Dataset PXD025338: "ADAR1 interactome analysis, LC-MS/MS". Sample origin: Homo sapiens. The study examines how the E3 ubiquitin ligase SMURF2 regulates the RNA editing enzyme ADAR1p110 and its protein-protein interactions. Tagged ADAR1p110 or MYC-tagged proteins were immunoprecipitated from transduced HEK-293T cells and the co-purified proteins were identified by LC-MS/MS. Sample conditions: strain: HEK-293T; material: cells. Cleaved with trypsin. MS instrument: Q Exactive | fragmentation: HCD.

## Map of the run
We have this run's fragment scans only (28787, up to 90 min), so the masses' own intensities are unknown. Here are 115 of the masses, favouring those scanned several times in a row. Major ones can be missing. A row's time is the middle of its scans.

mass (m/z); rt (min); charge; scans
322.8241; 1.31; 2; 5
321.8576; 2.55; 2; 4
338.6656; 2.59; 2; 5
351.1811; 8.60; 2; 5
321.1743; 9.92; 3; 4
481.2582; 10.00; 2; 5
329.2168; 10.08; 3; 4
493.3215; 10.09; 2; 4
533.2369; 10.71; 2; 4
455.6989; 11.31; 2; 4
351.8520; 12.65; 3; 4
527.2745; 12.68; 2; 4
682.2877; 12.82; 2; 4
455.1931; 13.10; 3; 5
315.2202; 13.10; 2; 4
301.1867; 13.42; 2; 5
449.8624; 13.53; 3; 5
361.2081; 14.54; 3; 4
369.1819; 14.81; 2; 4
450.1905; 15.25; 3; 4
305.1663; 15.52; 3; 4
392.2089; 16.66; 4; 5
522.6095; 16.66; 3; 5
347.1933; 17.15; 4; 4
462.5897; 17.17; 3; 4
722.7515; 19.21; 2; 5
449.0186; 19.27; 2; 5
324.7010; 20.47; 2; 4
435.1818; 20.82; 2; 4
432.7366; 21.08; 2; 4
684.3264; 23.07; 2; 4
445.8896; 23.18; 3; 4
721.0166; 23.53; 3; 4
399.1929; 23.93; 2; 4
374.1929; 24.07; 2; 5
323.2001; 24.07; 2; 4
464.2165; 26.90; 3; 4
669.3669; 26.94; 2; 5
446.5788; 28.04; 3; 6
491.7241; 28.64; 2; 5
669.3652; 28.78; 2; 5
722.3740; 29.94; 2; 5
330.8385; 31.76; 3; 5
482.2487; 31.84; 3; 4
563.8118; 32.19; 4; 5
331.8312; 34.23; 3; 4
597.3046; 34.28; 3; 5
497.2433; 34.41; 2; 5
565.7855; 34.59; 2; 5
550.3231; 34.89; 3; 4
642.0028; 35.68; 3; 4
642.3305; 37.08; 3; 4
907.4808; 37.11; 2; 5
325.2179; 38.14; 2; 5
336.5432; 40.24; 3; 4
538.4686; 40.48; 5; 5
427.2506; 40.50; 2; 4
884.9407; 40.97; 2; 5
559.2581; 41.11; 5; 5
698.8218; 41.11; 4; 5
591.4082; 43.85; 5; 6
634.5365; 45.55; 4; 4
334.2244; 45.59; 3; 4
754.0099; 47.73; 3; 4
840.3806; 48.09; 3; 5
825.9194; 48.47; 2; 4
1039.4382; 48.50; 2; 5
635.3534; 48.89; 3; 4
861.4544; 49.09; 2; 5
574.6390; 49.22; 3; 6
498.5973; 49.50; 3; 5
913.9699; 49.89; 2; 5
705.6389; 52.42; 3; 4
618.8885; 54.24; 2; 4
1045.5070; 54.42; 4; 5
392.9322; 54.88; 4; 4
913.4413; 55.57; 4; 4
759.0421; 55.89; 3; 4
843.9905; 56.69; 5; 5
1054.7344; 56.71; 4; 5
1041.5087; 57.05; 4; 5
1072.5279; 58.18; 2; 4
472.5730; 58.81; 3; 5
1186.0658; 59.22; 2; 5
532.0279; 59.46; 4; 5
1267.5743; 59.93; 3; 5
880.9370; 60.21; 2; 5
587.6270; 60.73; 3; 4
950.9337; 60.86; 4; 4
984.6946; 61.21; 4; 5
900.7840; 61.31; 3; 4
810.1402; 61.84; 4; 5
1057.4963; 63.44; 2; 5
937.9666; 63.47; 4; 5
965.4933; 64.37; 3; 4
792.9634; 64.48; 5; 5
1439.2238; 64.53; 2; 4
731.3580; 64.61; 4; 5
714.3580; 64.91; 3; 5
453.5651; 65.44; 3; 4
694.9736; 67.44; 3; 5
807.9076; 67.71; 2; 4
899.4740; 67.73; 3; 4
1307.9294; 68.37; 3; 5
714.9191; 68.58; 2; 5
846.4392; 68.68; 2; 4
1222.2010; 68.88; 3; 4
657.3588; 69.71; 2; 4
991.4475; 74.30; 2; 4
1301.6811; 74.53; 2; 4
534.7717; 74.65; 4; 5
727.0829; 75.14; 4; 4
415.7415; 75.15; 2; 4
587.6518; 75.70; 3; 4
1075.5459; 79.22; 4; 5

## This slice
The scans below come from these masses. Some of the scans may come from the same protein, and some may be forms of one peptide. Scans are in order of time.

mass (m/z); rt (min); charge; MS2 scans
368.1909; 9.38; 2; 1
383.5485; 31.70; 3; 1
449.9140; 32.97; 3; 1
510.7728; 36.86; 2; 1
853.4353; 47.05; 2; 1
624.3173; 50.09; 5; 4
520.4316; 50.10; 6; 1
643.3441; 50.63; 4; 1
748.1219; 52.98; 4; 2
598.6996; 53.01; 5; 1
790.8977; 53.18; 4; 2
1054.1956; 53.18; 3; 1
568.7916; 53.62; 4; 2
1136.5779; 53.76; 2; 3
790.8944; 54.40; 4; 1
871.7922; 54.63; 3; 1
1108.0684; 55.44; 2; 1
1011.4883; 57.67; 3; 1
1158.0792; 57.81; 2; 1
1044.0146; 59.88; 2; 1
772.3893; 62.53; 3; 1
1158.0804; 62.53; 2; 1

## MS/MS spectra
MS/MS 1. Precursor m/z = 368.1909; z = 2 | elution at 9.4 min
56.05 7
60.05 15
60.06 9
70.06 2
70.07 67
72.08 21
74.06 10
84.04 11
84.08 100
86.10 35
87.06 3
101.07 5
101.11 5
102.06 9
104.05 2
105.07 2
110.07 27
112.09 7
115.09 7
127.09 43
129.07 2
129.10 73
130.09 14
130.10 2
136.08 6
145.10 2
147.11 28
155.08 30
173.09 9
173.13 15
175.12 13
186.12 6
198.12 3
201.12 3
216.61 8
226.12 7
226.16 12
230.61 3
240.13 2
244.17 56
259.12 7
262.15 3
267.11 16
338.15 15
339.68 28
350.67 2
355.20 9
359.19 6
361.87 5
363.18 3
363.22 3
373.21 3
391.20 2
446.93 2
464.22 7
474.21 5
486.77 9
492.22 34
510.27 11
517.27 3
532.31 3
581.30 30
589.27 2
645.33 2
Putative peptide: GPAHEPK
Match probability: 0.99
Source protein: Double-stranded RNA-specific adenosine deaminase (ADAR, P55265)
Fragment annotation: y(1) = 147.11, y(2) = 244.17, y(3) = 373.21, y(4) = 510.27, y(5) = 581.30, y(6)²⁺ = 339.68, b(2) = 155.08, b(3) = 226.12, b(4) = 363.18, b(5) = 492.22, b(6) = 589.27, y(1)-H2O = 129.10, y(1)-NH3 = 130.09, y(2)-H2O = 226.16, y(3)-H2O = 355.20, b(5)-H2O = 474.21, a(2) = 127.09, a(3) = 198.12, a(5) = 464.22, prec-H2O²⁺ = 359.19, internal HE = 267.11, internal AHE = 338.15, immonium P = 70.07, immonium E-H2O = 84.04, immonium K-NH3 = 84.08, immonium K = 101.11, immonium E = 102.06, immonium H = 110.07

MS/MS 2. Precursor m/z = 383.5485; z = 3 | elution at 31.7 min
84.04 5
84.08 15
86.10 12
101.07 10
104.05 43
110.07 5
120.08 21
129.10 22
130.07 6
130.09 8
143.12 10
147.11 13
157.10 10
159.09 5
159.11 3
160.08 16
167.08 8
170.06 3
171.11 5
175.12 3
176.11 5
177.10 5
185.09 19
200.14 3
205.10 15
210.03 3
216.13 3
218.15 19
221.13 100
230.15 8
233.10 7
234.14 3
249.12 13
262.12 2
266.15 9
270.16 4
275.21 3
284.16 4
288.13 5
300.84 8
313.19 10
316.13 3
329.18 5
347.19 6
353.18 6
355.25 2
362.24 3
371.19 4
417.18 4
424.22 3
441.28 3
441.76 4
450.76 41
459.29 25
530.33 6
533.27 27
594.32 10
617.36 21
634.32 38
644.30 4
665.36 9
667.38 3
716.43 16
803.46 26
Putative peptide: TFPSVSAPSKK
Match probability: 0.99
Source protein: Double-stranded RNA-specific adenosine deaminase (ADAR, P55265)
Fragment annotation: y(1) = 147.11, y(2) = 275.21, y(3) = 362.24, y(4) = 459.29, y(4)²⁺ = 230.15, y(5) = 530.33, y(6) = 617.36, y(7) = 716.43, y(8) = 803.46, y(9)²⁺ = 450.76, y(9)³⁺ = 300.84, b(2) = 249.12, y(1)-H2O = 129.10, y(1)-NH3 = 130.09, y(4)-H2O = 441.28, y(9)-H2O²⁺ = 441.76, a(2) = 221.13, internal PS-CO = 157.10, internal PS-H2O = 167.08, internal PS = 185.09, internal SK = 216.13, internal PSV-H2O = 266.15, internal PSV = 284.16, internal PSK = 313.19, internal PSVS = 371.19, immonium K-NH3 = 84.08, immonium F = 120.08

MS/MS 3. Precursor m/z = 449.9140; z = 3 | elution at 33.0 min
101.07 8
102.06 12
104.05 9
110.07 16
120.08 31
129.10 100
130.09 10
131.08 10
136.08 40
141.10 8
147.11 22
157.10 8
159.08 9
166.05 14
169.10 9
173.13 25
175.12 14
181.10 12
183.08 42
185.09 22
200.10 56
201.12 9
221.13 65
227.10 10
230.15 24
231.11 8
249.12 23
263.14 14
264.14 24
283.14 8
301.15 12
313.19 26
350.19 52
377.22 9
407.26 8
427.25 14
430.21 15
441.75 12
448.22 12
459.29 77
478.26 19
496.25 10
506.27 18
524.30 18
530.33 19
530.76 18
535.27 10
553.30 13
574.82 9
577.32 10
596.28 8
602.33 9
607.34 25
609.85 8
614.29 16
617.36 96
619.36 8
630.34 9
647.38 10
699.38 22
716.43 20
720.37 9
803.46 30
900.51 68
Compared with scan 2, the neutral mass is about 199.10 Da heavier. Recurring here: that scan's y(1), y(4), y(4)²⁺, y(5), y(6), y(7) and y(8). Moved by the same mass: scan 2's b(2) to 448.22 (b(4) here).
Putative peptide: AQTFPSVSAPSKK
Match probability: 0.99
Source protein: Double-stranded RNA-specific adenosine deaminase (ADAR, P55265)
Fragment annotation: y(1) = 147.11, y(4) = 459.29, y(4)²⁺ = 230.15, y(5) = 530.33, y(6) = 617.36, y(7) = 716.43, y(8) = 803.46, y(9) = 900.51, y(10)²⁺ = 524.30, y(11)²⁺ = 574.82, b(2) = 200.10, b(3) = 301.15, b(4) = 448.22, y(1)-H2O = 129.10, y(1)-NH3 = 130.09, y(9)-H2O²⁺ = 441.75, y(12)-NH3²⁺ = 630.34, b(2)-NH3 = 183.08, b(3)-H2O = 283.14, b(4)-H2O = 430.21, b(6)-H2O = 614.29, internal SA-CO = 131.08, internal AP-CO = 141.10, internal PS-CO = 157.10, internal SA = 159.08, internal AP = 169.10, internal PS = 185.09, internal TF-CO = 221.13, internal TF-H2O = 231.11, internal TF = 249.12, internal PSK = 313.19, immonium Q = 101.07, immonium F = 120.08

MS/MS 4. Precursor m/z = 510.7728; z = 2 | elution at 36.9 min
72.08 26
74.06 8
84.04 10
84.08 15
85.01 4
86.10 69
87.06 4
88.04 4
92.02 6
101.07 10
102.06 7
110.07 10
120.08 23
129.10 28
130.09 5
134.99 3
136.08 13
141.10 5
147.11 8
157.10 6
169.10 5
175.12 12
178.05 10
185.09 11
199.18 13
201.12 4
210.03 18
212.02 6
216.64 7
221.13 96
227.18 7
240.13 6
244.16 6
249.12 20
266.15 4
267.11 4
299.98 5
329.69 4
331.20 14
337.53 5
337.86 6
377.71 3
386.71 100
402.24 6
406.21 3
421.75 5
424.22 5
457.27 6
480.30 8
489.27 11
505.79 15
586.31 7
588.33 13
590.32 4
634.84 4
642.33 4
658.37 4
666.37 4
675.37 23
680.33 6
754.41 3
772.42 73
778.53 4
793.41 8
Compared with scan 2, the neutral mass is about 128.09 Da lighter. The peaks in common include scan 2's b(2) and y(1). Shifted by that mass: that scan's y(4) to 331.20 (y(3) here), y(5) to 402.24 (y(4) here), y(6) to 489.27 (y(5) here), y(7) to 588.33 (y(6) here), y(8) to 675.37 (y(7) here).
Putative peptide: TFPSVSAPSK
Match probability: 0.99
Source protein: Double-stranded RNA-specific adenosine deaminase (ADAR, P55265)
Fragment annotation: y(1) = 147.11, y(3) = 331.20, y(4) = 402.24, y(5) = 489.27, y(6) = 588.33, y(7) = 675.37, y(8) = 772.42, y(8)²⁺ = 386.71, b(2) = 249.12, y(1)-H2O = 129.10, y(1)-NH3 = 130.09, y(8)-H2O = 754.41, y(8)-H2O²⁺ = 377.71, a(1) = 74.06, a(2) = 221.13, internal AP-CO = 141.10, internal PS-CO = 157.10, internal AP = 169.10, internal PS = 185.09, immonium V = 72.08, immonium K-NH3 = 84.08, immonium F = 120.08

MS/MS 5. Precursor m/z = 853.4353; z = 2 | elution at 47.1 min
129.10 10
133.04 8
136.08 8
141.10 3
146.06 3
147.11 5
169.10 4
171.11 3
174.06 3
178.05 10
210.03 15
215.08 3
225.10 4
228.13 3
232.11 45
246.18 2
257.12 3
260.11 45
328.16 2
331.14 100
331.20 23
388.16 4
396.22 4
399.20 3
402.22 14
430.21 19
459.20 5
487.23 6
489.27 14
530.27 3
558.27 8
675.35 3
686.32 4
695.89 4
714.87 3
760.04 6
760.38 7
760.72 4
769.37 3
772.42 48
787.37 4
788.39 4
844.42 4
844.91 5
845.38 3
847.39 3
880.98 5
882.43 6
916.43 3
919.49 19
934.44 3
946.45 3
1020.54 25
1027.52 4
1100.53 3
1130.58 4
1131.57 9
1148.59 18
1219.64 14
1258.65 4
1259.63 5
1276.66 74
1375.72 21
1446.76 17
Relative to scan 4, this peptide measures about 685.32 Da heavier. Recurring here: that scan's y(1), y(3), y(5) and y(8). Moved by the same mass: scan 4's b(2) to 934.44 (b(9) here).
Putative peptide: C[+57.0215]VAVGAQTFPSVSAPSK
Match probability: 0.99
Source protein: Double-stranded RNA-specific adenosine deaminase (ADAR, P55265)
Fragment annotation: y(1) = 147.11, y(3) = 331.20, y(5) = 489.27, y(8) = 772.42, y(9) = 919.49, y(10) = 1020.54, y(11) = 1148.59, y(12) = 1219.64, y(13) = 1276.66, y(14) = 1375.72, y(15) = 1446.76, b(2) = 260.11, b(3) = 331.14, b(4) = 430.21, b(5) = 487.23, b(6) = 558.27, b(7) = 686.32, b(8) = 787.37, b(9) = 934.44, y(1)-H2O = 129.10, y(11)-H2O = 1130.58, y(11)-NH3 = 1131.57, y(13)-H2O = 1258.65, y(13)-NH3 = 1259.63, y(15)-H2O²⁺ = 714.87, b(8)-H2O = 769.37, b(9)-H2O = 916.43, a(1) = 133.04, a(2) = 232.11, a(4) = 402.22, a(6) = 530.27, prec-H2O²⁺ = 844.42, prec-NH3²⁺ = 844.91, internal AP-CO = 141.10, internal AP = 169.10, internal VA = 171.11, internal AVG = 228.13, internal GAQ = 257.12

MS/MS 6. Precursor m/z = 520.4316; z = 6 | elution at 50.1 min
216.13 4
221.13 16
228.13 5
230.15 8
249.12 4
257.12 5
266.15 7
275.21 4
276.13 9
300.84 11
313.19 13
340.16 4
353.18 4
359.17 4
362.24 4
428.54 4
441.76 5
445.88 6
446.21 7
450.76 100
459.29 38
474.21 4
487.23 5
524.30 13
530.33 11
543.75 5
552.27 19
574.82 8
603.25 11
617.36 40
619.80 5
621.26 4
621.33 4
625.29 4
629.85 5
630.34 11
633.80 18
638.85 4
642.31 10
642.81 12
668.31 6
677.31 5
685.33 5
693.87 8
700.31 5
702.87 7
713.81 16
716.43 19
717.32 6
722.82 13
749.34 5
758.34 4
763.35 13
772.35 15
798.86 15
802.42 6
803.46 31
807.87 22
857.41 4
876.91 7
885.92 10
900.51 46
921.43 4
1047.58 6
Relative to scan 3, the neutral mass is about 1769.83 Da heavier. The peaks in common include scan 3's y(4)²⁺, y(5), y(6), y(7), y(8), y(9), y(10)²⁺ and y(11)²⁺.
Putative peptide: EGPAHEPKFQYC[+57.0215]VAVGAQTFPSVSAPSKK
Match probability: 0.99
Source protein: Double-stranded RNA-specific adenosine deaminase (ADAR, P55265)
Fragment annotation: y(2) = 275.21, y(3) = 362.24, y(4) = 459.29, y(4)²⁺ = 230.15, y(5) = 530.33, y(6) = 617.36, y(7) = 716.43, y(8) = 803.46, y(9) = 900.51, y(9)²⁺ = 450.76, y(9)³⁺ = 300.84, y(10) = 1047.58, y(10)²⁺ = 524.30, y(11)²⁺ = 574.82, y(12)²⁺ = 638.85, y(14)²⁺ = 702.87, b(6) = 621.26, b(11)²⁺ = 642.81, b(12)²⁺ = 722.82, b(13)²⁺ = 772.35, b(14)²⁺ = 807.87, b(15)²⁺ = 857.41, b(16)²⁺ = 885.92, b(17)²⁺ = 921.43, y(9)-H2O²⁺ = 441.76, y(12)-H2O²⁺ = 629.85, y(12)-NH3²⁺ = 630.34, y(14)-H2O²⁺ = 693.87, b(5)-H2O = 474.21, b(6)-H2O = 603.25, b(7)-H2O = 700.31, b(10)-H2O²⁺ = 552.27, b(11)-H2O²⁺ = 633.80, b(12)-H2O²⁺ = 713.81, b(13)-H2O²⁺ = 763.35, b(14)-H2O²⁺ = 798.86, b(16)-H2O²⁺ = 876.91, internal SK = 216.13, internal TF-CO = 221.13, internal AVG = 228.13, internal TF = 249.12, internal GAQ = 257.12, internal FQ = 276.13, internal PSK = 313.19

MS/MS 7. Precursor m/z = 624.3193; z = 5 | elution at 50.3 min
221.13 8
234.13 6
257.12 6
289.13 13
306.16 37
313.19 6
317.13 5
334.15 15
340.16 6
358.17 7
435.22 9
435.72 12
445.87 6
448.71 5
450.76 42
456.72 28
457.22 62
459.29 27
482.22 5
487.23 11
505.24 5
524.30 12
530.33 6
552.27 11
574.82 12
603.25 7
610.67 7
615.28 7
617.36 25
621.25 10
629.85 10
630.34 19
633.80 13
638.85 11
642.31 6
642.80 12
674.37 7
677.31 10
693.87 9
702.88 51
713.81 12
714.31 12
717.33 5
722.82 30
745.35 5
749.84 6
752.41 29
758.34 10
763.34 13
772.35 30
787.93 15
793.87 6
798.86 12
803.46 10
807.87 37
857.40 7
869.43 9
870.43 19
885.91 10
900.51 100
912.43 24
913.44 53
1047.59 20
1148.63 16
The same neutral mass as scan 6, at another charge and at about the same time. Shared peaks include scan 6's y(8), y(9), y(9)²⁺, y(10), y(10)²⁺, y(11)²⁺, y(12)²⁺ and y(14)²⁺.
Putative peptide: EGPAHEPKFQYC[+57.0215]VAVGAQTFPSVSAPSKK
Match probability: 0.90
Source protein: Double-stranded RNA-specific adenosine deaminase (ADAR, P55265)
Fragment annotation: y(4) = 459.29, y(5) = 530.33, y(6) = 617.36, y(8) = 803.46, y(9) = 900.51, y(9)²⁺ = 450.76, y(10) = 1047.59, y(10)²⁺ = 524.30, y(11) = 1148.63, y(11)²⁺ = 574.82, y(12)²⁺ = 638.85, y(13)²⁺ = 674.37, y(14)²⁺ = 702.88, y(15)²⁺ = 752.41, y(16)²⁺ = 787.93, b(11)²⁺ = 642.80, b(12)²⁺ = 722.82, b(12)³⁺ = 482.22, b(13)²⁺ = 772.35, b(14)²⁺ = 807.87, b(15)²⁺ = 857.40, b(16)²⁺ = 885.91, y(12)-H2O²⁺ = 629.85, y(12)-NH3²⁺ = 630.34, y(14)-H2O²⁺ = 693.87, b(6)-H2O = 603.25, b(10)-H2O²⁺ = 552.27, b(11)-H2O²⁺ = 633.80, b(12)-H2O²⁺ = 713.81, b(12)-NH3²⁺ = 714.31, b(13)-H2O²⁺ = 763.34, b(14)-H2O²⁺ = 798.86, b(17)-H2O²⁺ = 912.43, internal GAQ = 257.12, internal PSK = 313.19, internal GAQT = 358.17

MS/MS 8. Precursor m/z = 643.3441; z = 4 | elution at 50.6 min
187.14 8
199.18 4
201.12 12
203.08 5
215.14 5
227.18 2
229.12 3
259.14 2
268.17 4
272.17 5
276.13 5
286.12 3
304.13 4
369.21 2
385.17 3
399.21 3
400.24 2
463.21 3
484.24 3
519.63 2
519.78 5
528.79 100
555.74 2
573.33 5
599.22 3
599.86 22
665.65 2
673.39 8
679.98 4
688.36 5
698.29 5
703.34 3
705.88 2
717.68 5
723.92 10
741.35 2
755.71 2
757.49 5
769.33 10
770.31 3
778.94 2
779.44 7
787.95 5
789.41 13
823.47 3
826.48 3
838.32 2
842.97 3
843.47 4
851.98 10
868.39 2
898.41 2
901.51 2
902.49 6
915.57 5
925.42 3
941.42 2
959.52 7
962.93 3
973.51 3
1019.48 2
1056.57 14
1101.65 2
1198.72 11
Putative peptide: FQYC[+57.0215]VAVGAQTFPSVSAPSKKVAK
Match probability: 0.99
Source protein: Double-stranded RNA-specific adenosine deaminase (ADAR, P55265)
Fragment annotation: y(7) = 757.49, y(9) = 915.57, y(11) = 1101.65, y(12) = 1198.72, y(12)²⁺ = 599.86, y(12)³⁺ = 400.24, y(13)²⁺ = 673.39, y(14)²⁺ = 723.92, y(15)²⁺ = 787.95, y(16)²⁺ = 823.47, y(17)²⁺ = 851.98, y(18)²⁺ = 901.51, b(2) = 276.13, b(4) = 599.22, b(5) = 698.29, b(6) = 769.33, b(7) = 868.39, b(8) = 925.42, y(2)-NH3 = 201.12, y(15)-H2O²⁺ = 778.94, y(15)-NH3²⁺ = 779.44, y(17)-H2O²⁺ = 842.97, y(17)-NH3²⁺ = 843.47
Looks chimeric with: DIPGLTDTTVPR, charge 2, m/z 642.85; its peaks: b(2) = 229.12, y(2) = 272.17, y(5) = 573.33, y(6) = 688.36, y(7) = 789.41, y(8) = 902.49, y(9) = 959.52, y(10) = 1056.57

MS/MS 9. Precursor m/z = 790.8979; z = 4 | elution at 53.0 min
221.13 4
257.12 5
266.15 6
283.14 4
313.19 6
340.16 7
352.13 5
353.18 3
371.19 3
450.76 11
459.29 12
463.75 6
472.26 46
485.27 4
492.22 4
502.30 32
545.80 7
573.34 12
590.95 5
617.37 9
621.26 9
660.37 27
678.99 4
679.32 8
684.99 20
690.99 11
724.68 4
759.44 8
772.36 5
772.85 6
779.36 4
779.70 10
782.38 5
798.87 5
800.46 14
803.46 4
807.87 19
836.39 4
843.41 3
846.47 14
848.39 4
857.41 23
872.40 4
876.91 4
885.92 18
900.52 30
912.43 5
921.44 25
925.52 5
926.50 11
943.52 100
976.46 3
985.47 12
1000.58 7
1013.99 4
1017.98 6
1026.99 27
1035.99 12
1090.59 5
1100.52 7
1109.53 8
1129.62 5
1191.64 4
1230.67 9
Against scan 7, the neutral mass is about 43.00 Da heavier. The peaks in common include scan 7's b(13)²⁺, b(14)²⁺, b(15)²⁺ and b(16)²⁺. Shifted by that mass: that scan's y(4) to 502.30, y(5) to 573.34, y(6) to 660.37, y(8) to 846.47, y(9) to 943.52.
Putative peptide: EGPAHEPKFQYC[+57.0215]VAVGAQTFPSVSAPSK[+43.0058]K
Match probability: 0.85
Lower-ranked matches: EGPAHEPKFQYC[+57.0215]VAVGAQTFPSVSAPSKK[+43.0058] [0.05]
The fragments leave the site open.
Source protein: Double-stranded RNA-specific adenosine deaminase (ADAR, P55265)
Fragment annotation, assuming the first: y(4) = 502.30, y(5) = 573.34, y(6) = 660.37, y(7) = 759.44, y(8) = 846.47, y(9) = 943.52, y(9)²⁺ = 472.26, y(10) = 1090.59, y(10)²⁺ = 545.80, y(11) = 1191.64, b(5) = 492.22, b(6) = 621.26, b(13)²⁺ = 772.36, b(14)²⁺ = 807.87, b(15)²⁺ = 857.41, b(16)²⁺ = 885.92, b(16)³⁺ = 590.95, b(17)²⁺ = 921.44, b(18)²⁺ = 985.47, b(19)²⁺ = 1035.99, b(19)³⁺ = 690.99, b(20)²⁺ = 1109.53, y(4)-NH3 = 485.27, y(9)-H2O = 925.52, y(9)-NH3 = 926.50, y(9)-NH3²⁺ = 463.75, b(14)-H2O²⁺ = 798.87, b(15)-H2O²⁺ = 848.39, b(16)-H2O²⁺ = 876.91, b(17)-H2O²⁺ = 912.43, b(19)-H2O²⁺ = 1026.99, b(20)-H2O²⁺ = 1100.52, internal GAQ = 257.12, internal PSVS = 371.19

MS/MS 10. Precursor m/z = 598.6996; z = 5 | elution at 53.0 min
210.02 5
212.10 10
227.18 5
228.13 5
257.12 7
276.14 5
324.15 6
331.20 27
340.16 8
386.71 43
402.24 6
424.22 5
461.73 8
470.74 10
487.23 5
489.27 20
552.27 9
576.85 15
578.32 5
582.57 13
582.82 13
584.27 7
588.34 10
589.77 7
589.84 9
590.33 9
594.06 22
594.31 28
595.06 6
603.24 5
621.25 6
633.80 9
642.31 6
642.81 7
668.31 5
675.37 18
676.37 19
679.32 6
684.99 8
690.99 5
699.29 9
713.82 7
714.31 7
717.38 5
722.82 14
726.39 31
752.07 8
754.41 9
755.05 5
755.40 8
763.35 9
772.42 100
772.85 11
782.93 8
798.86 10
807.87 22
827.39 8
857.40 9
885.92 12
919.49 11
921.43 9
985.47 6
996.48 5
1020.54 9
Against scan 6, the neutral mass is about 128.08 Da lighter. Recurring here: scan 6's b(6), b(11)²⁺, b(12)²⁺, b(14)²⁺, b(15)²⁺, b(16)²⁺ and b(17)²⁺. Moved by the same mass: that scan's y(5) to 402.24 (y(4) here), y(6) to 489.27 (y(5) here), y(7) to 588.34 (y(6) here), y(8) to 675.37 (y(7) here), y(9) to 772.42 (y(8) here).
Putative peptide: EGPAHEPKFQYC[+57.0215]VAVGAQTFPSVSAPSK
Match probability: 0.90
Source protein: Double-stranded RNA-specific adenosine deaminase (ADAR, P55265)
Fragment annotation: y(3) = 331.20, y(4) = 402.24, y(5) = 489.27, y(6) = 588.34, y(7) = 675.37, y(8) = 772.42, y(8)²⁺ = 386.71, y(9) = 919.49, y(10) = 1020.54, b(6) = 621.25, b(11)²⁺ = 642.81, b(12)²⁺ = 722.82, b(14)²⁺ = 807.87, b(15)²⁺ = 857.40, b(16)²⁺ = 885.92, b(17)²⁺ = 921.43, b(18)²⁺ = 985.47, b(19)³⁺ = 690.99, y(8)-H2O = 754.41, y(8)-NH3 = 755.40, b(6)-H2O = 603.24, b(10)-H2O²⁺ = 552.27, b(11)-H2O²⁺ = 633.80, b(12)-H2O²⁺ = 713.82, b(12)-NH3²⁺ = 714.31, b(13)-H2O²⁺ = 763.35, b(14)-H2O²⁺ = 798.86, internal AVG = 228.13, internal GAQ = 257.12, internal FQ = 276.14

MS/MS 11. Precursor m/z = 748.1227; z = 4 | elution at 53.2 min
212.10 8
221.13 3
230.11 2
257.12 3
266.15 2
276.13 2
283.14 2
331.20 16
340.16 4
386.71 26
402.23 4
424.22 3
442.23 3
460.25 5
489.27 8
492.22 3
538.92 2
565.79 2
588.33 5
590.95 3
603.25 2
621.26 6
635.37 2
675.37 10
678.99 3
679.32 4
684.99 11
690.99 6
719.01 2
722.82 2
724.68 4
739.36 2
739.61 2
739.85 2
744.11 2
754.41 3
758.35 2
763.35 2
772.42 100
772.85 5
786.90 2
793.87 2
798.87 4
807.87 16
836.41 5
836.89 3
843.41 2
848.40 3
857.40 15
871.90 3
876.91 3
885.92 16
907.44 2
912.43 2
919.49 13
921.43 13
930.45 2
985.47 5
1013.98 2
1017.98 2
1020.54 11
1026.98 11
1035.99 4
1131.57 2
Same neutral mass as scan 10, at another charge and at about the same time. Shared peaks include scan 10's y(4), y(5), y(6), y(7), y(8), y(8)²⁺, y(9) and y(10).
Putative peptide: EGPAHEPKFQYC[+57.0215]VAVGAQTFPSVSAPSK
Match probability: 0.90
Source protein: Double-stranded RNA-specific adenosine deaminase (ADAR, P55265)
Fragment annotation: y(3) = 331.20, y(4) = 402.23, y(5) = 489.27, y(6) = 588.33, y(7) = 675.37, y(8) = 772.42, y(8)²⁺ = 386.71, y(9) = 919.49, y(9)²⁺ = 460.25, y(10) = 1020.54, b(5) = 492.22, b(6) = 621.26, b(12)²⁺ = 722.82, b(14)²⁺ = 807.87, b(14)³⁺ = 538.92, b(15)²⁺ = 857.40, b(16)²⁺ = 885.92, b(16)³⁺ = 590.95, b(17)²⁺ = 921.43, b(18)²⁺ = 985.47, b(19)²⁺ = 1035.99, b(19)³⁺ = 690.99, y(8)-H2O = 754.41, y(11)-NH3 = 1131.57, y(11)-H2O²⁺ = 565.79, b(6)-H2O = 603.25, b(13)-H2O²⁺ = 763.35, b(14)-H2O²⁺ = 798.87, b(15)-H2O²⁺ = 848.40, b(16)-H2O²⁺ = 876.91, b(17)-H2O²⁺ = 912.43, b(19)-H2O²⁺ = 1026.98, internal QT-H2O = 212.10, internal QT = 230.11, internal GAQ = 257.12, internal FQ = 276.13, internal PSVSA = 442.23

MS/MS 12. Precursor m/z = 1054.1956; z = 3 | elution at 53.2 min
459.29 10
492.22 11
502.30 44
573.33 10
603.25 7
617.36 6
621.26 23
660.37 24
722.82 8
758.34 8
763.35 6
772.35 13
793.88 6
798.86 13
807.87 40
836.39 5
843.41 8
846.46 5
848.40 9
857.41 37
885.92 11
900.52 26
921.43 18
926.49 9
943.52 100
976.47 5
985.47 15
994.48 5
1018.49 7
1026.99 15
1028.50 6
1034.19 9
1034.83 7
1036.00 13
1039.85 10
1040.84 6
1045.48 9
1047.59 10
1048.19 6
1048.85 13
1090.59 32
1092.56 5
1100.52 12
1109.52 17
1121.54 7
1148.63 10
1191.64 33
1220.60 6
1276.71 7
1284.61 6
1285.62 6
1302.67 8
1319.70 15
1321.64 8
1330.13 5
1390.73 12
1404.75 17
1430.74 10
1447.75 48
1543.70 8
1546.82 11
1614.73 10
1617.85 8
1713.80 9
Same neutral mass as scan 9, at another charge and at about the same time. The peaks in common include scan 9's b(20)²⁺, y(4), y(5), y(6), y(8), y(9), y(10) and y(11).
Putative peptide: EGPAHEPKFQYC[+57.0215]VAVGAQTFPSVSAPSK[+43.0058]K
Match probability: 0.90
Source protein: Double-stranded RNA-specific adenosine deaminase (ADAR, P55265)
Fragment annotation: y(4) = 502.30, y(5) = 573.33, y(6) = 660.37, y(8) = 846.46, y(9) = 943.52, y(10) = 1090.59, y(11) = 1191.64, y(12) = 1319.70, y(13) = 1390.73, y(14) = 1447.75, y(15) = 1546.82, y(16) = 1617.85, b(5) = 492.22, b(6) = 621.26, b(10) = 1121.54, b(11) = 1284.61, b(12)²⁺ = 722.82, b(13) = 1543.70, b(13)²⁺ = 772.35, b(14) = 1614.73, b(14)²⁺ = 807.87, b(15) = 1713.80, b(15)²⁺ = 857.41, b(16)²⁺ = 885.92, b(17)²⁺ = 921.43, b(18)²⁺ = 985.47, b(19)²⁺ = 1036.00, b(20)²⁺ = 1109.52, b(25)²⁺ = 1330.13, y(9)-NH3 = 926.49, y(12)-NH3 = 1302.67, y(14)-NH3 = 1430.74, b(6)-H2O = 603.25, b(13)-H2O²⁺ = 763.35, b(14)-H2O²⁺ = 798.86, b(15)-H2O²⁺ = 848.40, b(19)-H2O²⁺ = 1026.99, b(20)-H2O²⁺ = 1100.52, prec-H2O³⁺ = 1048.19, b(11) M+1 = 1285.62

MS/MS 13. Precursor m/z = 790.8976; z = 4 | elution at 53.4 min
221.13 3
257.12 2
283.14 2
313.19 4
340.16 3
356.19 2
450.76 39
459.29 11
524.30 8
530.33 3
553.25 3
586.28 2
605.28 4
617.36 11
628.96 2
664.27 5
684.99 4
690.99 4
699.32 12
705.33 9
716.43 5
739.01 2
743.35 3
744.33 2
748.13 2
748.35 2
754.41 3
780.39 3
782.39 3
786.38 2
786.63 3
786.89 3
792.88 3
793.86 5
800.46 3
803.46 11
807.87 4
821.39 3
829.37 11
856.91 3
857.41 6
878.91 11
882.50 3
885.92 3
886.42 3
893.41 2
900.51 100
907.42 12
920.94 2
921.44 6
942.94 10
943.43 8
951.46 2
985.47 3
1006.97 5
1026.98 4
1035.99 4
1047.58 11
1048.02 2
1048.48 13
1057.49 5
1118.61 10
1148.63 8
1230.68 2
Relative to scan 7, the neutral mass is about 43.00 Da heavier. Shared peaks include scan 7's y(5), y(6), y(8), y(9), y(9)²⁺, y(10), y(10)²⁺ and y(11). Shifted by that mass, divided by the ion's charge: scan 7's b(12)²⁺ to 744.33, b(13)²⁺ to 793.86, b(14)²⁺ to 829.37, b(15)²⁺ to 878.91, b(16)²⁺ to 907.42.
Putative peptide: [+43.0058]-EGPAHEPKFQYC[+57.0215]VAVGAQTFPSVSAPSKK
Match probability: 0.55
Source protein: Double-stranded RNA-specific adenosine deaminase (ADAR, P55265), if the peptide is right
Fragment annotation: y(4) = 459.29, y(5) = 530.33, y(6) = 617.36, y(7) = 716.43, y(8) = 803.46, y(9) = 900.51, y(9)²⁺ = 450.76, y(10) = 1047.58, y(10)²⁺ = 524.30, y(11) = 1148.63, b(6) = 664.27, b(12)²⁺ = 744.33, b(13)²⁺ = 793.86, b(14)²⁺ = 829.37, b(14)³⁺ = 553.25, b(15)²⁺ = 878.91, b(15)³⁺ = 586.28, b(16)²⁺ = 907.42, b(16)³⁺ = 605.28, b(17)²⁺ = 942.94, b(17)³⁺ = 628.96, b(18)²⁺ = 1006.97, b(19)²⁺ = 1057.49, b(19)³⁺ = 705.33, y(9)-H2O = 882.50, b(19)-H2O²⁺ = 1048.48, prec-NH3⁴⁺ = 786.63, internal GAQ = 257.12, internal PSK = 313.19, internal VGAQ = 356.19, prec-NH3⁴⁺ M+1 = 786.89

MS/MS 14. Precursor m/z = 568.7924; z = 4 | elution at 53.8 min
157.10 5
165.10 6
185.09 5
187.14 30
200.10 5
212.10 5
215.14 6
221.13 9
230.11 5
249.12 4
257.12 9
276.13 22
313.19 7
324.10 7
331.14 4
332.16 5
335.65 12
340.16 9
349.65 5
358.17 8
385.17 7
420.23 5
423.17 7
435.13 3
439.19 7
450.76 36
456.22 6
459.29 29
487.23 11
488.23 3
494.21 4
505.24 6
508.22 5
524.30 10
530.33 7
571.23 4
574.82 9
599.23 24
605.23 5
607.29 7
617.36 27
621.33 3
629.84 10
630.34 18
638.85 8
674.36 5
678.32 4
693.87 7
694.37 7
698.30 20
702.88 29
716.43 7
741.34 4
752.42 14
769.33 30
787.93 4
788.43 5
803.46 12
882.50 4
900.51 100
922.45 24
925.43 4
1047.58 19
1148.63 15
Relative to scan 8, this peptide measures about 298.21 Da lighter. Recurring here: scan 8's b(2), b(4), b(5), b(6) and b(8). Moved by the same mass, divided by the ion's charge: scan 8's y(7) to 459.29 (y(4) here), y(9) to 617.36 (y(6) here), y(11) to 803.46 (y(8) here), y(12) to 900.51 (y(9) here), y(12)²⁺ to 450.76 (y(9)²⁺ here).
Putative peptide: FQYC[+57.0215]VAVGAQTFPSVSAPSKK
Match probability: 0.99
Source protein: Double-stranded RNA-specific adenosine deaminase (ADAR, P55265)
Fragment annotation: y(4) = 459.29, y(5) = 530.33, y(6) = 617.36, y(7) = 716.43, y(8) = 803.46, y(9) = 900.51, y(9)²⁺ = 450.76, y(10) = 1047.58, y(10)²⁺ = 524.30, y(11) = 1148.63, y(11)²⁺ = 574.82, y(12)²⁺ = 638.85, y(13)²⁺ = 674.36, y(14)²⁺ = 702.88, y(15)²⁺ = 752.42, y(16)²⁺ = 787.93, b(2) = 276.13, b(3) = 439.19, b(4) = 599.23, b(5) = 698.30, b(6) = 769.33, b(8) = 925.43, y(9)-H2O = 882.50, y(12)-H2O²⁺ = 629.84, y(12)-NH3²⁺ = 630.34, y(14)-H2O²⁺ = 693.87, y(14)-NH3²⁺ = 694.37, a(4) = 571.23, a(6) = 741.34, internal VG = 157.10, internal PS = 185.09, internal AQ = 200.10, internal QT-H2O = 212.10, internal TF-CO = 221.13, internal QT = 230.11, internal TF = 249.12, internal GAQ = 257.12, internal PSK = 313.19, internal YC[+57.0215] = 324.10, internal C[+57.0215]VA = 331.14, internal FPS = 332.16, internal GAQT = 358.17, internal YC[+57.0215]V = 423.17, internal YC[+57.0215]VA = 494.21, y(16)²⁺ M+1 = 788.43

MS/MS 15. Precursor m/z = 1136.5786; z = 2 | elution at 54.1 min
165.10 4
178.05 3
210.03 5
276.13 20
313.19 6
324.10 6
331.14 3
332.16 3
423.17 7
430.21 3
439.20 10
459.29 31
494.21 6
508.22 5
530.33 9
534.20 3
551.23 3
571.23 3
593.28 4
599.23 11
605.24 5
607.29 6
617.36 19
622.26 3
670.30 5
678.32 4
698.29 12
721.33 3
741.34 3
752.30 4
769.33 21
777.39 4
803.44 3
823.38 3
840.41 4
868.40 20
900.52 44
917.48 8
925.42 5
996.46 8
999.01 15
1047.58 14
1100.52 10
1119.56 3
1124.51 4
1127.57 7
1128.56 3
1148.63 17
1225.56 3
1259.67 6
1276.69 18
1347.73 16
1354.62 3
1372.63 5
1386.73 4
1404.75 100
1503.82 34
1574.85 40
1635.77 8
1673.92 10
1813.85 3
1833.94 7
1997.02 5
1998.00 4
Same neutral mass as scan 14, in a different charge state and at about the same time. Shared peaks include that scan's b(6), b(8), y(4), y(5), y(6), y(9), y(10) and y(11).
Putative peptide: FQYC[+57.0215]VAVGAQTFPSVSAPSKK
Match probability: 0.99
Source protein: Double-stranded RNA-specific adenosine deaminase (ADAR, P55265)
Fragment annotation: y(4) = 459.29, y(5) = 530.33, y(6) = 617.36, y(9) = 900.52, y(10) = 1047.58, y(11) = 1148.63, y(12) = 1276.69, y(13) = 1347.73, y(14) = 1404.75, y(15) = 1503.82, y(16) = 1574.85, y(17) = 1673.92, y(18) = 1833.94, y(18)²⁺ = 917.48, y(19) = 1997.02, y(19)²⁺ = 999.01, b(2) = 276.13, b(3) = 439.20, b(4) = 599.23, b(5) = 698.29, b(6) = 769.33, b(7) = 868.40, b(8) = 925.42, b(9) = 996.46, b(10) = 1124.51, b(11) = 1225.56, b(12) = 1372.63, b(17) = 1813.85, y(12)-NH3 = 1259.67, y(14)-H2O = 1386.73, b(6)-NH3 = 752.30, b(12)-H2O = 1354.62, a(4) = 571.23, a(5) = 670.30, a(6) = 741.34, a(7) = 840.41, prec-H2O²⁺ = 1127.57, internal PSK = 313.19, internal YC[+57.0215] = 324.10, internal C[+57.0215]VA = 331.14, internal FPS = 332.16, internal YC[+57.0215]V = 423.17, internal C[+57.0215]VAV = 430.21, internal YC[+57.0215]VA = 494.21, internal QYC[+57.0215]V = 551.23

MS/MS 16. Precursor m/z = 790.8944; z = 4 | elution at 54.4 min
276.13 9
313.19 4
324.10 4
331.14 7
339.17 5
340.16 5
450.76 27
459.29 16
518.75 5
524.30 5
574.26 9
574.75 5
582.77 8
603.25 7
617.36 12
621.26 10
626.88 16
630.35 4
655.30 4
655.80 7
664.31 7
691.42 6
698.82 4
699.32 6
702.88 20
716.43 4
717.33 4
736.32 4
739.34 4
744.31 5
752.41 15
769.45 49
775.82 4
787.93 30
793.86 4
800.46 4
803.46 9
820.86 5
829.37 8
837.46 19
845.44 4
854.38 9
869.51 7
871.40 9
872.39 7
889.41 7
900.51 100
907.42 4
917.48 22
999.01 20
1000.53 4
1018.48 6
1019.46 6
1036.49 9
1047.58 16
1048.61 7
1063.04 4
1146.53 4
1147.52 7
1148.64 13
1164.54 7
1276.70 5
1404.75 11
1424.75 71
Against scan 7, the neutral mass is about 42.99 Da heavier. Recurring here: that scan's y(8), y(9), y(9)²⁺, y(10), y(10)²⁺, y(14)²⁺, y(15)²⁺ and y(16)²⁺. Shifted by that mass, divided by the ion's charge: scan 7's b(11)²⁺ to 664.31, b(13)²⁺ to 793.86, b(14)²⁺ to 829.37, b(16)²⁺ to 907.42.
Putative peptide: EGPAHEPK[+43.0058]FQYC[+57.0215]VAVGAQTFPSVSAPSKK
Match probability: 0.90
Source protein: Double-stranded RNA-specific adenosine deaminase (ADAR, P55265)
Fragment annotation: y(4) = 459.29, y(6) = 617.36, y(7) = 716.43, y(8) = 803.46, y(9) = 900.51, y(9)²⁺ = 450.76, y(10) = 1047.58, y(10)²⁺ = 524.30, y(12) = 1276.70, y(14) = 1404.75, y(14)²⁺ = 702.88, y(15)²⁺ = 752.41, y(16)²⁺ = 787.93, y(17)²⁺ = 837.46, y(18)²⁺ = 917.48, y(19)²⁺ = 999.01, y(20)²⁺ = 1063.04, b(6) = 621.26, b(8) = 889.41, b(9) = 1036.49, b(9)²⁺ = 518.75, b(10) = 1164.54, b(10)²⁺ = 582.77, b(11)²⁺ = 664.31, b(13)²⁺ = 793.86, b(14)²⁺ = 829.37, b(16)²⁺ = 907.42, b(6)-H2O = 603.25, b(8)-H2O = 871.40, b(8)-NH3 = 872.39, b(9)-H2O = 1018.48, b(9)-NH3 = 1019.46, b(10)-H2O = 1146.53, b(10)-NH3 = 1147.52, b(10)-NH3²⁺ = 574.26, b(11)-H2O²⁺ = 655.30, b(11)-NH3²⁺ = 655.80, b(14)-NH3²⁺ = 820.86, internal FQ = 276.13, internal PSK = 313.19, internal YC[+57.0215] = 324.10, internal C[+57.0215]VA = 331.14

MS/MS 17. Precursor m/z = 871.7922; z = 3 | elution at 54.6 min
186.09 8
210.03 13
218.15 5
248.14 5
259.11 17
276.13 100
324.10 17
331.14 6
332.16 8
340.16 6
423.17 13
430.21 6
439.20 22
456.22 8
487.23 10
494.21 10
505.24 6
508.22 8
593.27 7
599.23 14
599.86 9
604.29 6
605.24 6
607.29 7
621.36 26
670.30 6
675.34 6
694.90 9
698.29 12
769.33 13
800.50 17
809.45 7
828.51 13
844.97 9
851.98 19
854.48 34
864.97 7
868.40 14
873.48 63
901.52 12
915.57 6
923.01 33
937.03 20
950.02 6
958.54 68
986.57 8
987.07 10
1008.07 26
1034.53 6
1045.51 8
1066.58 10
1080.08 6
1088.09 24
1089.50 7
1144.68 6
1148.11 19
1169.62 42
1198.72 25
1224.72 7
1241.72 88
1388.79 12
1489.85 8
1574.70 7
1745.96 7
Putative peptide: FQYC[+57.0215]VAVGAQTFPSVSAPSK[+43.0058]KVAK
Match probability: 0.45
Lower-ranked matches: FQYC[+57.0215]VAVGAQTFPSVSAPSKK[+43.0058]VAK [0.35]; FQYC[+57.0215]VAVGAQTFPSVSAPSKKVAK[+43.0058] [0.10]
The fragments leave the site open.
Source protein: Double-stranded RNA-specific adenosine deaminase (ADAR, P55265)
Fragment annotation, assuming the first: y(2) = 218.15, y(7) = 800.50, y(11) = 1144.68, y(12) = 1241.72, y(12)²⁺ = 621.36, y(13) = 1388.79, y(13)²⁺ = 694.90, y(14) = 1489.85, y(15)²⁺ = 809.45, y(16)²⁺ = 844.97, y(17) = 1745.96, y(17)²⁺ = 873.48, y(18)²⁺ = 923.01, y(19)²⁺ = 958.54, y(20)²⁺ = 1008.07, y(21)²⁺ = 1088.09, y(22)²⁺ = 1169.62, b(2) = 276.13, b(3) = 439.20, b(4) = 599.23, b(5) = 698.29, b(6) = 769.33, b(7) = 868.40, y(17)-NH3²⁺ = 864.97, y(19)-NH3²⁺ = 950.02, b(2)-NH3 = 259.11, a(2) = 248.14, a(5) = 670.30, internal YC[+57.0215] = 324.10, internal C[+57.0215]VA = 331.14, internal FPS = 332.16, internal YC[+57.0215]V = 423.17, internal C[+57.0215]VAV = 430.21, internal YC[+57.0215]VA = 494.21

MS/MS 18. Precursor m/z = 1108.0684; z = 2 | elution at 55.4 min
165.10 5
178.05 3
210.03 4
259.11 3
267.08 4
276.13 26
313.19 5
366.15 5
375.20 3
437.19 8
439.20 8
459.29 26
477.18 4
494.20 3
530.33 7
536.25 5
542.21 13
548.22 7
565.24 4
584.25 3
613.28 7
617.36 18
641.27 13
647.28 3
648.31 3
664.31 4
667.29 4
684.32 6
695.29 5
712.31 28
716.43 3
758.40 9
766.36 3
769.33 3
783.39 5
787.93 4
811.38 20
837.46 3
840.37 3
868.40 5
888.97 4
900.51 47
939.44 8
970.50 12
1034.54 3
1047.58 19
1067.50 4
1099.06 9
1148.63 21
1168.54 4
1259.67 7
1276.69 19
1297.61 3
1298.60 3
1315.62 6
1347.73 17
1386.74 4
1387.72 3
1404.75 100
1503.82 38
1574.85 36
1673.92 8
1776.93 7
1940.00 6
Against scan 14, the neutral mass is about 57.02 Da lighter. Shared peaks include that scan's y(4), y(5), y(6), y(7), y(9), y(10), y(11) and y(16)²⁺. Shifted by that mass: that scan's b(4) to 542.21, b(5) to 641.27, b(6) to 712.31, b(8) to 868.40.
Putative peptide: FQYCVAVGAQTFPSVSAPSKK
Match probability: 0.99
Source protein: Double-stranded RNA-specific adenosine deaminase (ADAR, P55265)
Fragment annotation: y(4) = 459.29, y(5) = 530.33, y(6) = 617.36, y(7) = 716.43, y(9) = 900.51, y(10) = 1047.58, y(11) = 1148.63, y(12) = 1276.69, y(13) = 1347.73, y(14) = 1404.75, y(15) = 1503.82, y(16) = 1574.85, y(16)²⁺ = 787.93, y(17) = 1673.92, y(17)²⁺ = 837.46, y(18) = 1776.93, y(18)²⁺ = 888.97, y(19) = 1940.00, y(19)²⁺ = 970.50, y(20)²⁺ = 1034.54, b(2) = 276.13, b(3) = 439.20, b(4) = 542.21, b(5) = 641.27, b(6) = 712.31, b(7) = 811.38, b(8) = 868.40, b(9) = 939.44, b(10) = 1067.50, b(11) = 1168.54, b(12) = 1315.62, y(12)-NH3 = 1259.67, y(14)-H2O = 1386.74, y(14)-NH3 = 1387.72, b(2)-NH3 = 259.11, b(6)-NH3 = 695.29, b(12)-H2O = 1297.61, b(12)-NH3 = 1298.60, a(5) = 613.28, a(6) = 684.32, a(7) = 783.39, prec-H2O²⁺ = 1099.06, internal YC = 267.08, internal PSK = 313.19, internal YCV = 366.15, internal YCVA = 437.19, internal QYCV = 494.20

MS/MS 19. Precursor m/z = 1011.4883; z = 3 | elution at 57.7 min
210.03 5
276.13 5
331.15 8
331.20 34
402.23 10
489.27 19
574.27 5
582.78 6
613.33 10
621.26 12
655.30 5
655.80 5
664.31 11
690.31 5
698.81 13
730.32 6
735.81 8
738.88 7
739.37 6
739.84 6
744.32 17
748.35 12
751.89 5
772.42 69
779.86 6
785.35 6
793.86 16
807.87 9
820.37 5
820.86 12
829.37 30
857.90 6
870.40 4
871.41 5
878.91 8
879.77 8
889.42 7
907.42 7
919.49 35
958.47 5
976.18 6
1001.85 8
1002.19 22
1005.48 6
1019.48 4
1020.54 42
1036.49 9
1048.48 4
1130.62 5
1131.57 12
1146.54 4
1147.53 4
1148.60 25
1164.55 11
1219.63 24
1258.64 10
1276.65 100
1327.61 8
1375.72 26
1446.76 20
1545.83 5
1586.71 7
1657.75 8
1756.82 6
Relative to scan 11, the neutral mass is about 42.98 Da heavier. Recurring here: that scan's b(6), y(3), y(4), y(5), y(8), y(9) and y(10). Moved by the same mass, divided by the ion's charge: that scan's b(12)²⁺ to 744.32, b(14)²⁺ to 829.37, b(15)²⁺ to 878.91, b(16)²⁺ to 907.42.
Putative peptide: EGPAHEPK[+43.0058]FQYC[+57.0215]VAVGAQTFPSVSAPSK
Match probability: 0.90
Source protein: Double-stranded RNA-specific adenosine deaminase (ADAR, P55265)
Fragment annotation: y(3) = 331.20, y(4) = 402.23, y(5) = 489.27, y(8) = 772.42, y(9) = 919.49, y(10) = 1020.54, y(11) = 1148.60, y(12) = 1219.63, y(13) = 1276.65, y(14) = 1375.72, y(15) = 1446.76, y(16) = 1545.83, b(6) = 621.26, b(8) = 889.42, b(9) = 1036.49, b(10) = 1164.55, b(10)²⁺ = 582.78, b(11) = 1327.61, b(11)²⁺ = 664.31, b(12)²⁺ = 744.32, b(13) = 1586.71, b(13)²⁺ = 793.86, b(14) = 1657.75, b(14)²⁺ = 829.37, b(15) = 1756.82, b(15)²⁺ = 878.91, b(16)²⁺ = 907.42, y(11)-NH3 = 1131.57, y(13)-H2O = 1258.64, b(8)-H2O = 871.41, b(10)-H2O = 1146.54, b(10)-NH3 = 1147.53, b(10)-NH3²⁺ = 574.27, b(11)-H2O²⁺ = 655.30, b(11)-NH3²⁺ = 655.80, b(12)-NH3²⁺ = 735.81, b(13)-NH3²⁺ = 785.35, b(14)-H2O²⁺ = 820.37, b(14)-NH3²⁺ = 820.86, b(15)-NH3²⁺ = 870.40, b(19)-H2O²⁺ = 1048.48, prec-H2O³⁺ = 1005.48, internal FQ = 276.13

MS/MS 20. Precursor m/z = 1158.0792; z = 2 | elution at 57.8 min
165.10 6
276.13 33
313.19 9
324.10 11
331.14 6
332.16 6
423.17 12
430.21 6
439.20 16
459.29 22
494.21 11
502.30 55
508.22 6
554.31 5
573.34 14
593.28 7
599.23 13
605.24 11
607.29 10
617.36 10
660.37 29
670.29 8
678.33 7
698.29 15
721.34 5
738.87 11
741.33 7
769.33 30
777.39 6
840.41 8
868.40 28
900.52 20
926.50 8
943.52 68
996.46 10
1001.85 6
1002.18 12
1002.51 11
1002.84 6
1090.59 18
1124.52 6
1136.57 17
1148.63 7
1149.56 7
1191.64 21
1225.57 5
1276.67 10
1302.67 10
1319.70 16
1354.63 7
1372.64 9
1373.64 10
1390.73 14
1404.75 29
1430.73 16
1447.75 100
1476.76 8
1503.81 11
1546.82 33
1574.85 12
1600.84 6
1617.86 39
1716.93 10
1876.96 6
Compared with scan 15, the neutral mass is about 43.00 Da heavier. Shared peaks include scan 15's b(4), b(5), b(6), b(7), b(9), b(10), b(11) and b(12). Moved by the same mass: that scan's y(4) to 502.30, y(5) to 573.34, y(6) to 660.37, y(9) to 943.52, y(10) to 1090.59.
Putative peptide: FQYC[+57.0215]VAVGAQTFPSVSAPSK[+43.0058]K
Match probability: 0.90
Source protein: Double-stranded RNA-specific adenosine deaminase (ADAR, P55265)
Fragment annotation: y(4) = 502.30, y(5) = 573.34, y(6) = 660.37, y(9) = 943.52, y(10) = 1090.59, y(11) = 1191.64, y(12) = 1319.70, y(13) = 1390.73, y(14) = 1447.75, y(15) = 1546.82, y(16) = 1617.86, y(17) = 1716.93, y(18) = 1876.96, b(2) = 276.13, b(3) = 439.20, b(4) = 599.23, b(5) = 698.29, b(6) = 769.33, b(7) = 868.40, b(9) = 996.46, b(10) = 1124.52, b(11) = 1225.57, b(12) = 1372.64, y(9)-NH3 = 926.50, y(12)-NH3 = 1302.67, y(14)-NH3 = 1430.73, y(16)-NH3 = 1600.84, b(12)-H2O = 1354.63, a(7) = 840.41, prec-NH3²⁺ = 1149.56, internal YC[+57.0215] = 324.10, internal C[+57.0215]VA = 331.14, internal FPS = 332.16, internal YC[+57.0215]V = 423.17, internal C[+57.0215]VAV = 430.21, internal YC[+57.0215]VA = 494.21, b(12) M+1 = 1373.64

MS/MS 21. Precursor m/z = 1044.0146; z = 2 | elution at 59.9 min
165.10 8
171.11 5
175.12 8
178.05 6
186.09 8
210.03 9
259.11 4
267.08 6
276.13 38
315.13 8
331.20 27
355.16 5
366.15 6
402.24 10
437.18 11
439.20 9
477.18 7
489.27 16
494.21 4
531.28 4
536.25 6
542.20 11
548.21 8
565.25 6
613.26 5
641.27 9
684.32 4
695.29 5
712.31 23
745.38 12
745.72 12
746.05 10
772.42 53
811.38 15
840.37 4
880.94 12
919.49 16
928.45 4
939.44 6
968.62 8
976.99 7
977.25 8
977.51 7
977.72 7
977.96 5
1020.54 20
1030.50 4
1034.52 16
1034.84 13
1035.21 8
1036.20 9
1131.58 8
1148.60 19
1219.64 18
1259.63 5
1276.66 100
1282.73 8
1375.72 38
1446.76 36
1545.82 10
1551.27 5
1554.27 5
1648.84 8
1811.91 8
Relative to scan 18, this peptide measures about 128.11 Da lighter. Recurring here: scan 18's b(2), b(3), b(4), b(5), b(6), b(7) and b(9). Shifted by that mass: that scan's y(9) to 772.42 (y(8) here), y(10) to 919.49 (y(9) here), y(11) to 1020.54 (y(10) here), y(12) to 1148.60 (y(11) here), y(13) to 1219.64 (y(12) here).
Putative peptide: FQYCVAVGAQTFPSVSAPSK
Match probability: 0.99
Source protein: Double-stranded RNA-specific adenosine deaminase (ADAR, P55265)
Fragment annotation: y(3) = 331.20, y(4) = 402.24, y(5) = 489.27, y(8) = 772.42, y(9) = 919.49, y(10) = 1020.54, y(11) = 1148.60, y(12) = 1219.64, y(13) = 1276.66, y(14) = 1375.72, y(15) = 1446.76, y(16) = 1545.82, y(17) = 1648.84, y(18) = 1811.91, b(2) = 276.13, b(3) = 439.20, b(4) = 542.20, b(5) = 641.27, b(6) = 712.31, b(7) = 811.38, b(9) = 939.44, y(11)-NH3 = 1131.58, y(13)-NH3 = 1259.63, b(2)-NH3 = 259.11, b(6)-NH3 = 695.29, a(6) = 684.32, internal VA = 171.11, internal YC = 267.08, internal YCV = 366.15, internal YCVA = 437.18, internal QYCV = 494.21

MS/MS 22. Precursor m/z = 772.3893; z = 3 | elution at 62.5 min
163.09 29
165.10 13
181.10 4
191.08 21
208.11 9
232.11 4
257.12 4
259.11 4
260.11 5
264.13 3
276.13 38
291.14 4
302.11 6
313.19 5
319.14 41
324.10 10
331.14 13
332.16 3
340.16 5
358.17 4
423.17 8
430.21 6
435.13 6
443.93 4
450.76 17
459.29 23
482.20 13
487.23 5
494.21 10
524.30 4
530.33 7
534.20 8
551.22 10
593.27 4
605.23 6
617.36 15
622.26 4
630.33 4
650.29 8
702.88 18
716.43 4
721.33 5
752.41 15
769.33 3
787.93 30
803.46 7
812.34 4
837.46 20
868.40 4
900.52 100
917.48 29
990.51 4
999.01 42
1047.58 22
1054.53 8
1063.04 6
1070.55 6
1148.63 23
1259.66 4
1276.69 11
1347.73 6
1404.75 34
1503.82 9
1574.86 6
Against scan 15, this peptide measures about 43.00 Da heavier. Shared peaks include that scan's y(11), y(12), y(13), y(14), y(15), y(16), y(18)²⁺ and y(19)²⁺. Shifted by that mass: that scan's b(2) to 319.14, b(3) to 482.20, b(6) to 812.34.
Putative peptide: [+43.0058]-FQYC[+57.0215]VAVGAQTFPSVSAPSKK
Match probability: 0.80
Source protein: Double-stranded RNA-specific adenosine deaminase (ADAR, P55265), if the peptide is right
Fragment annotation: y(4) = 459.29, y(5) = 530.33, y(6) = 617.36, y(7) = 716.43, y(8) = 803.46, y(9) = 900.52, y(9)²⁺ = 450.76, y(10) = 1047.58, y(10)²⁺ = 524.30, y(11) = 1148.63, y(12) = 1276.69, y(13) = 1347.73, y(14) = 1404.75, y(14)²⁺ = 702.88, y(15) = 1503.82, y(15)²⁺ = 752.41, y(16) = 1574.86, y(16)²⁺ = 787.93, y(17)²⁺ = 837.46, y(18)²⁺ = 917.48, y(19)²⁺ = 999.01, y(20)²⁺ = 1063.04, b(1) = 191.08, b(2) = 319.14, b(3) = 482.20, b(6) = 812.34, y(12)-NH3 = 1259.66, y(12)-NH3²⁺ = 630.33, y(19)-NH3²⁺ = 990.51, y(20)-NH3²⁺ = 1054.53, b(2)-NH3 = 302.11, a(1) = 163.09, a(2) = 291.14, internal C[+57.0215]V-CO = 232.11, internal GAQ = 257.12, internal C[+57.0215]V = 260.11, internal PSK = 313.19, internal YC[+57.0215] = 324.10, internal C[+57.0215]VA = 331.14, internal FPS = 332.16, internal GAQT = 358.17, internal YC[+57.0215]V = 423.17, internal C[+57.0215]VAV = 430.21, internal YC[+57.0215]VA = 494.21, internal QYC[+57.0215]V = 551.22

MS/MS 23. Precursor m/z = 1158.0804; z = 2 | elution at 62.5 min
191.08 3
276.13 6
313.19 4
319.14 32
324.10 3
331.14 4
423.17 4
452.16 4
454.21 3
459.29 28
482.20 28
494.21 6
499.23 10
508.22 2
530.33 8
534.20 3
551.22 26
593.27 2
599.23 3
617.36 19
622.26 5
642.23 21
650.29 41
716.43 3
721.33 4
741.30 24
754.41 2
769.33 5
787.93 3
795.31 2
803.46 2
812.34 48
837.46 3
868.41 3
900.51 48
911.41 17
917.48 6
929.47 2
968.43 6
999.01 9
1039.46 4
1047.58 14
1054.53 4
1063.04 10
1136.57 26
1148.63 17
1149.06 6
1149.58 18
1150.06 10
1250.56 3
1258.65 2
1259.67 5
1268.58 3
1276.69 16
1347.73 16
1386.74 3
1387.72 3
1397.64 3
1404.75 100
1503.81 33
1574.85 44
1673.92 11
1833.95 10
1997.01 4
Relative to scan 15, the neutral mass is about 43.00 Da heavier. Recurring here: scan 15's y(14), y(15), y(16), y(17), y(18), y(18)²⁺, y(19) and y(19)²⁺. Shifted by that mass: scan 15's b(2) to 319.14, b(3) to 482.20, b(4) to 642.23, b(5) to 741.30, b(6) to 812.34.
Putative peptide: [+43.0058]-FQYC[+57.0215]VAVGAQTFPSVSAPSKK
Match probability: 0.85
Source protein: Double-stranded RNA-specific adenosine deaminase (ADAR, P55265)
Fragment annotation: y(4) = 459.29, y(5) = 530.33, y(6) = 617.36, y(7) = 716.43, y(8) = 803.46, y(9) = 900.51, y(10) = 1047.58, y(11) = 1148.63, y(12) = 1276.69, y(13) = 1347.73, y(14) = 1404.75, y(15) = 1503.81, y(16) = 1574.85, y(16)²⁺ = 787.93, y(17) = 1673.92, y(17)²⁺ = 837.46, y(18) = 1833.95, y(18)²⁺ = 917.48, y(19) = 1997.01, y(19)²⁺ = 999.01, y(20)²⁺ = 1063.04, b(1) = 191.08, b(2) = 319.14, b(3) = 482.20, b(4) = 642.23, b(5) = 741.30, b(6) = 812.34, b(7) = 911.41, b(8) = 968.43, b(9) = 1039.46, b(11) = 1268.58, y(12)-NH3 = 1259.67, y(14)-H2O = 1386.74, y(14)-NH3 = 1387.72, y(20)-NH3²⁺ = 1054.53, b(6)-NH3 = 795.31, b(11)-H2O = 1250.56, a(3) = 454.21, internal PSK = 313.19, internal YC[+57.0215] = 324.10, internal C[+57.0215]VA = 331.14, internal YC[+57.0215]V = 423.17, internal QYC[+57.0215] = 452.16, internal YC[+57.0215]VA = 494.21, internal QYC[+57.0215]V = 551.22

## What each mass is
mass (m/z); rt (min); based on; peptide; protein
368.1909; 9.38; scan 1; GPAHEPK; ADAR
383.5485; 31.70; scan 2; TFPSVSAPSKK; ADAR
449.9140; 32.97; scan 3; AQTFPSVSAPSKK; ADAR
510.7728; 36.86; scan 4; TFPSVSAPSK; ADAR
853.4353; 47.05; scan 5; C[+57.0215]VAVGAQTFPSVSAPSK; ADAR
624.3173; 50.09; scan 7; EGPAHEPKFQYC[+57.0215]VAVGAQTFPSVSAPSKK; ADAR
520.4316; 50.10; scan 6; EGPAHEPKFQYC[+57.0215]VAVGAQTFPSVSAPSKK; ADAR
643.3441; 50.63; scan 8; FQYC[+57.0215]VAVGAQTFPSVSAPSKKVAK; ADAR
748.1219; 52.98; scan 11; EGPAHEPKFQYC[+57.0215]VAVGAQTFPSVSAPSK; ADAR
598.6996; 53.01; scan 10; EGPAHEPKFQYC[+57.0215]VAVGAQTFPSVSAPSK; ADAR
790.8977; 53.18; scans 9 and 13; EGPAHEPKFQYC[+57.0215]VAVGAQTFPSVSAPSK[+43.0058]K (site uncertain); ADAR
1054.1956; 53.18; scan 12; EGPAHEPKFQYC[+57.0215]VAVGAQTFPSVSAPSK[+43.0058]K; ADAR
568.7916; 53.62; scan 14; FQYC[+57.0215]VAVGAQTFPSVSAPSKK; ADAR
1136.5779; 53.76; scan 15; FQYC[+57.0215]VAVGAQTFPSVSAPSKK; ADAR
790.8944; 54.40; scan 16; EGPAHEPK[+43.0058]FQYC[+57.0215]VAVGAQTFPSVSAPSKK; ADAR
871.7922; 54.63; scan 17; FQYC[+57.0215]VAVGAQTFPSVSAPSK[+43.0058]KVAK (site uncertain); ADAR
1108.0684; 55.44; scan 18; FQYCVAVGAQTFPSVSAPSKK; ADAR
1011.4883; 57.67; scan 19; EGPAHEPK[+43.0058]FQYC[+57.0215]VAVGAQTFPSVSAPSK; ADAR
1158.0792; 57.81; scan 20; FQYC[+57.0215]VAVGAQTFPSVSAPSK[+43.0058]K; ADAR
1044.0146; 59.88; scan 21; FQYCVAVGAQTFPSVSAPSK; ADAR
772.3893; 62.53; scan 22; [+43.0058]-FQYC[+57.0215]VAVGAQTFPSVSAPSKK (uncertain); ADAR, if the peptide is right
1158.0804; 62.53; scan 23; [+43.0058]-FQYC[+57.0215]VAVGAQTFPSVSAPSKK; ADAR

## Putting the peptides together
- Scans 1, 2, 3, 4, 5, 6, 7, 8, 9, 10, 11, 12, 14, 15, 16, 17, 18, 19, 20, 21 and 23: 10 peptides of Double-stranded RNA-specific adenosine deaminase (ADAR, P55265). These scans cover residues 638-669 of its 1226 residues. Scans 13 and 22 may belong here too.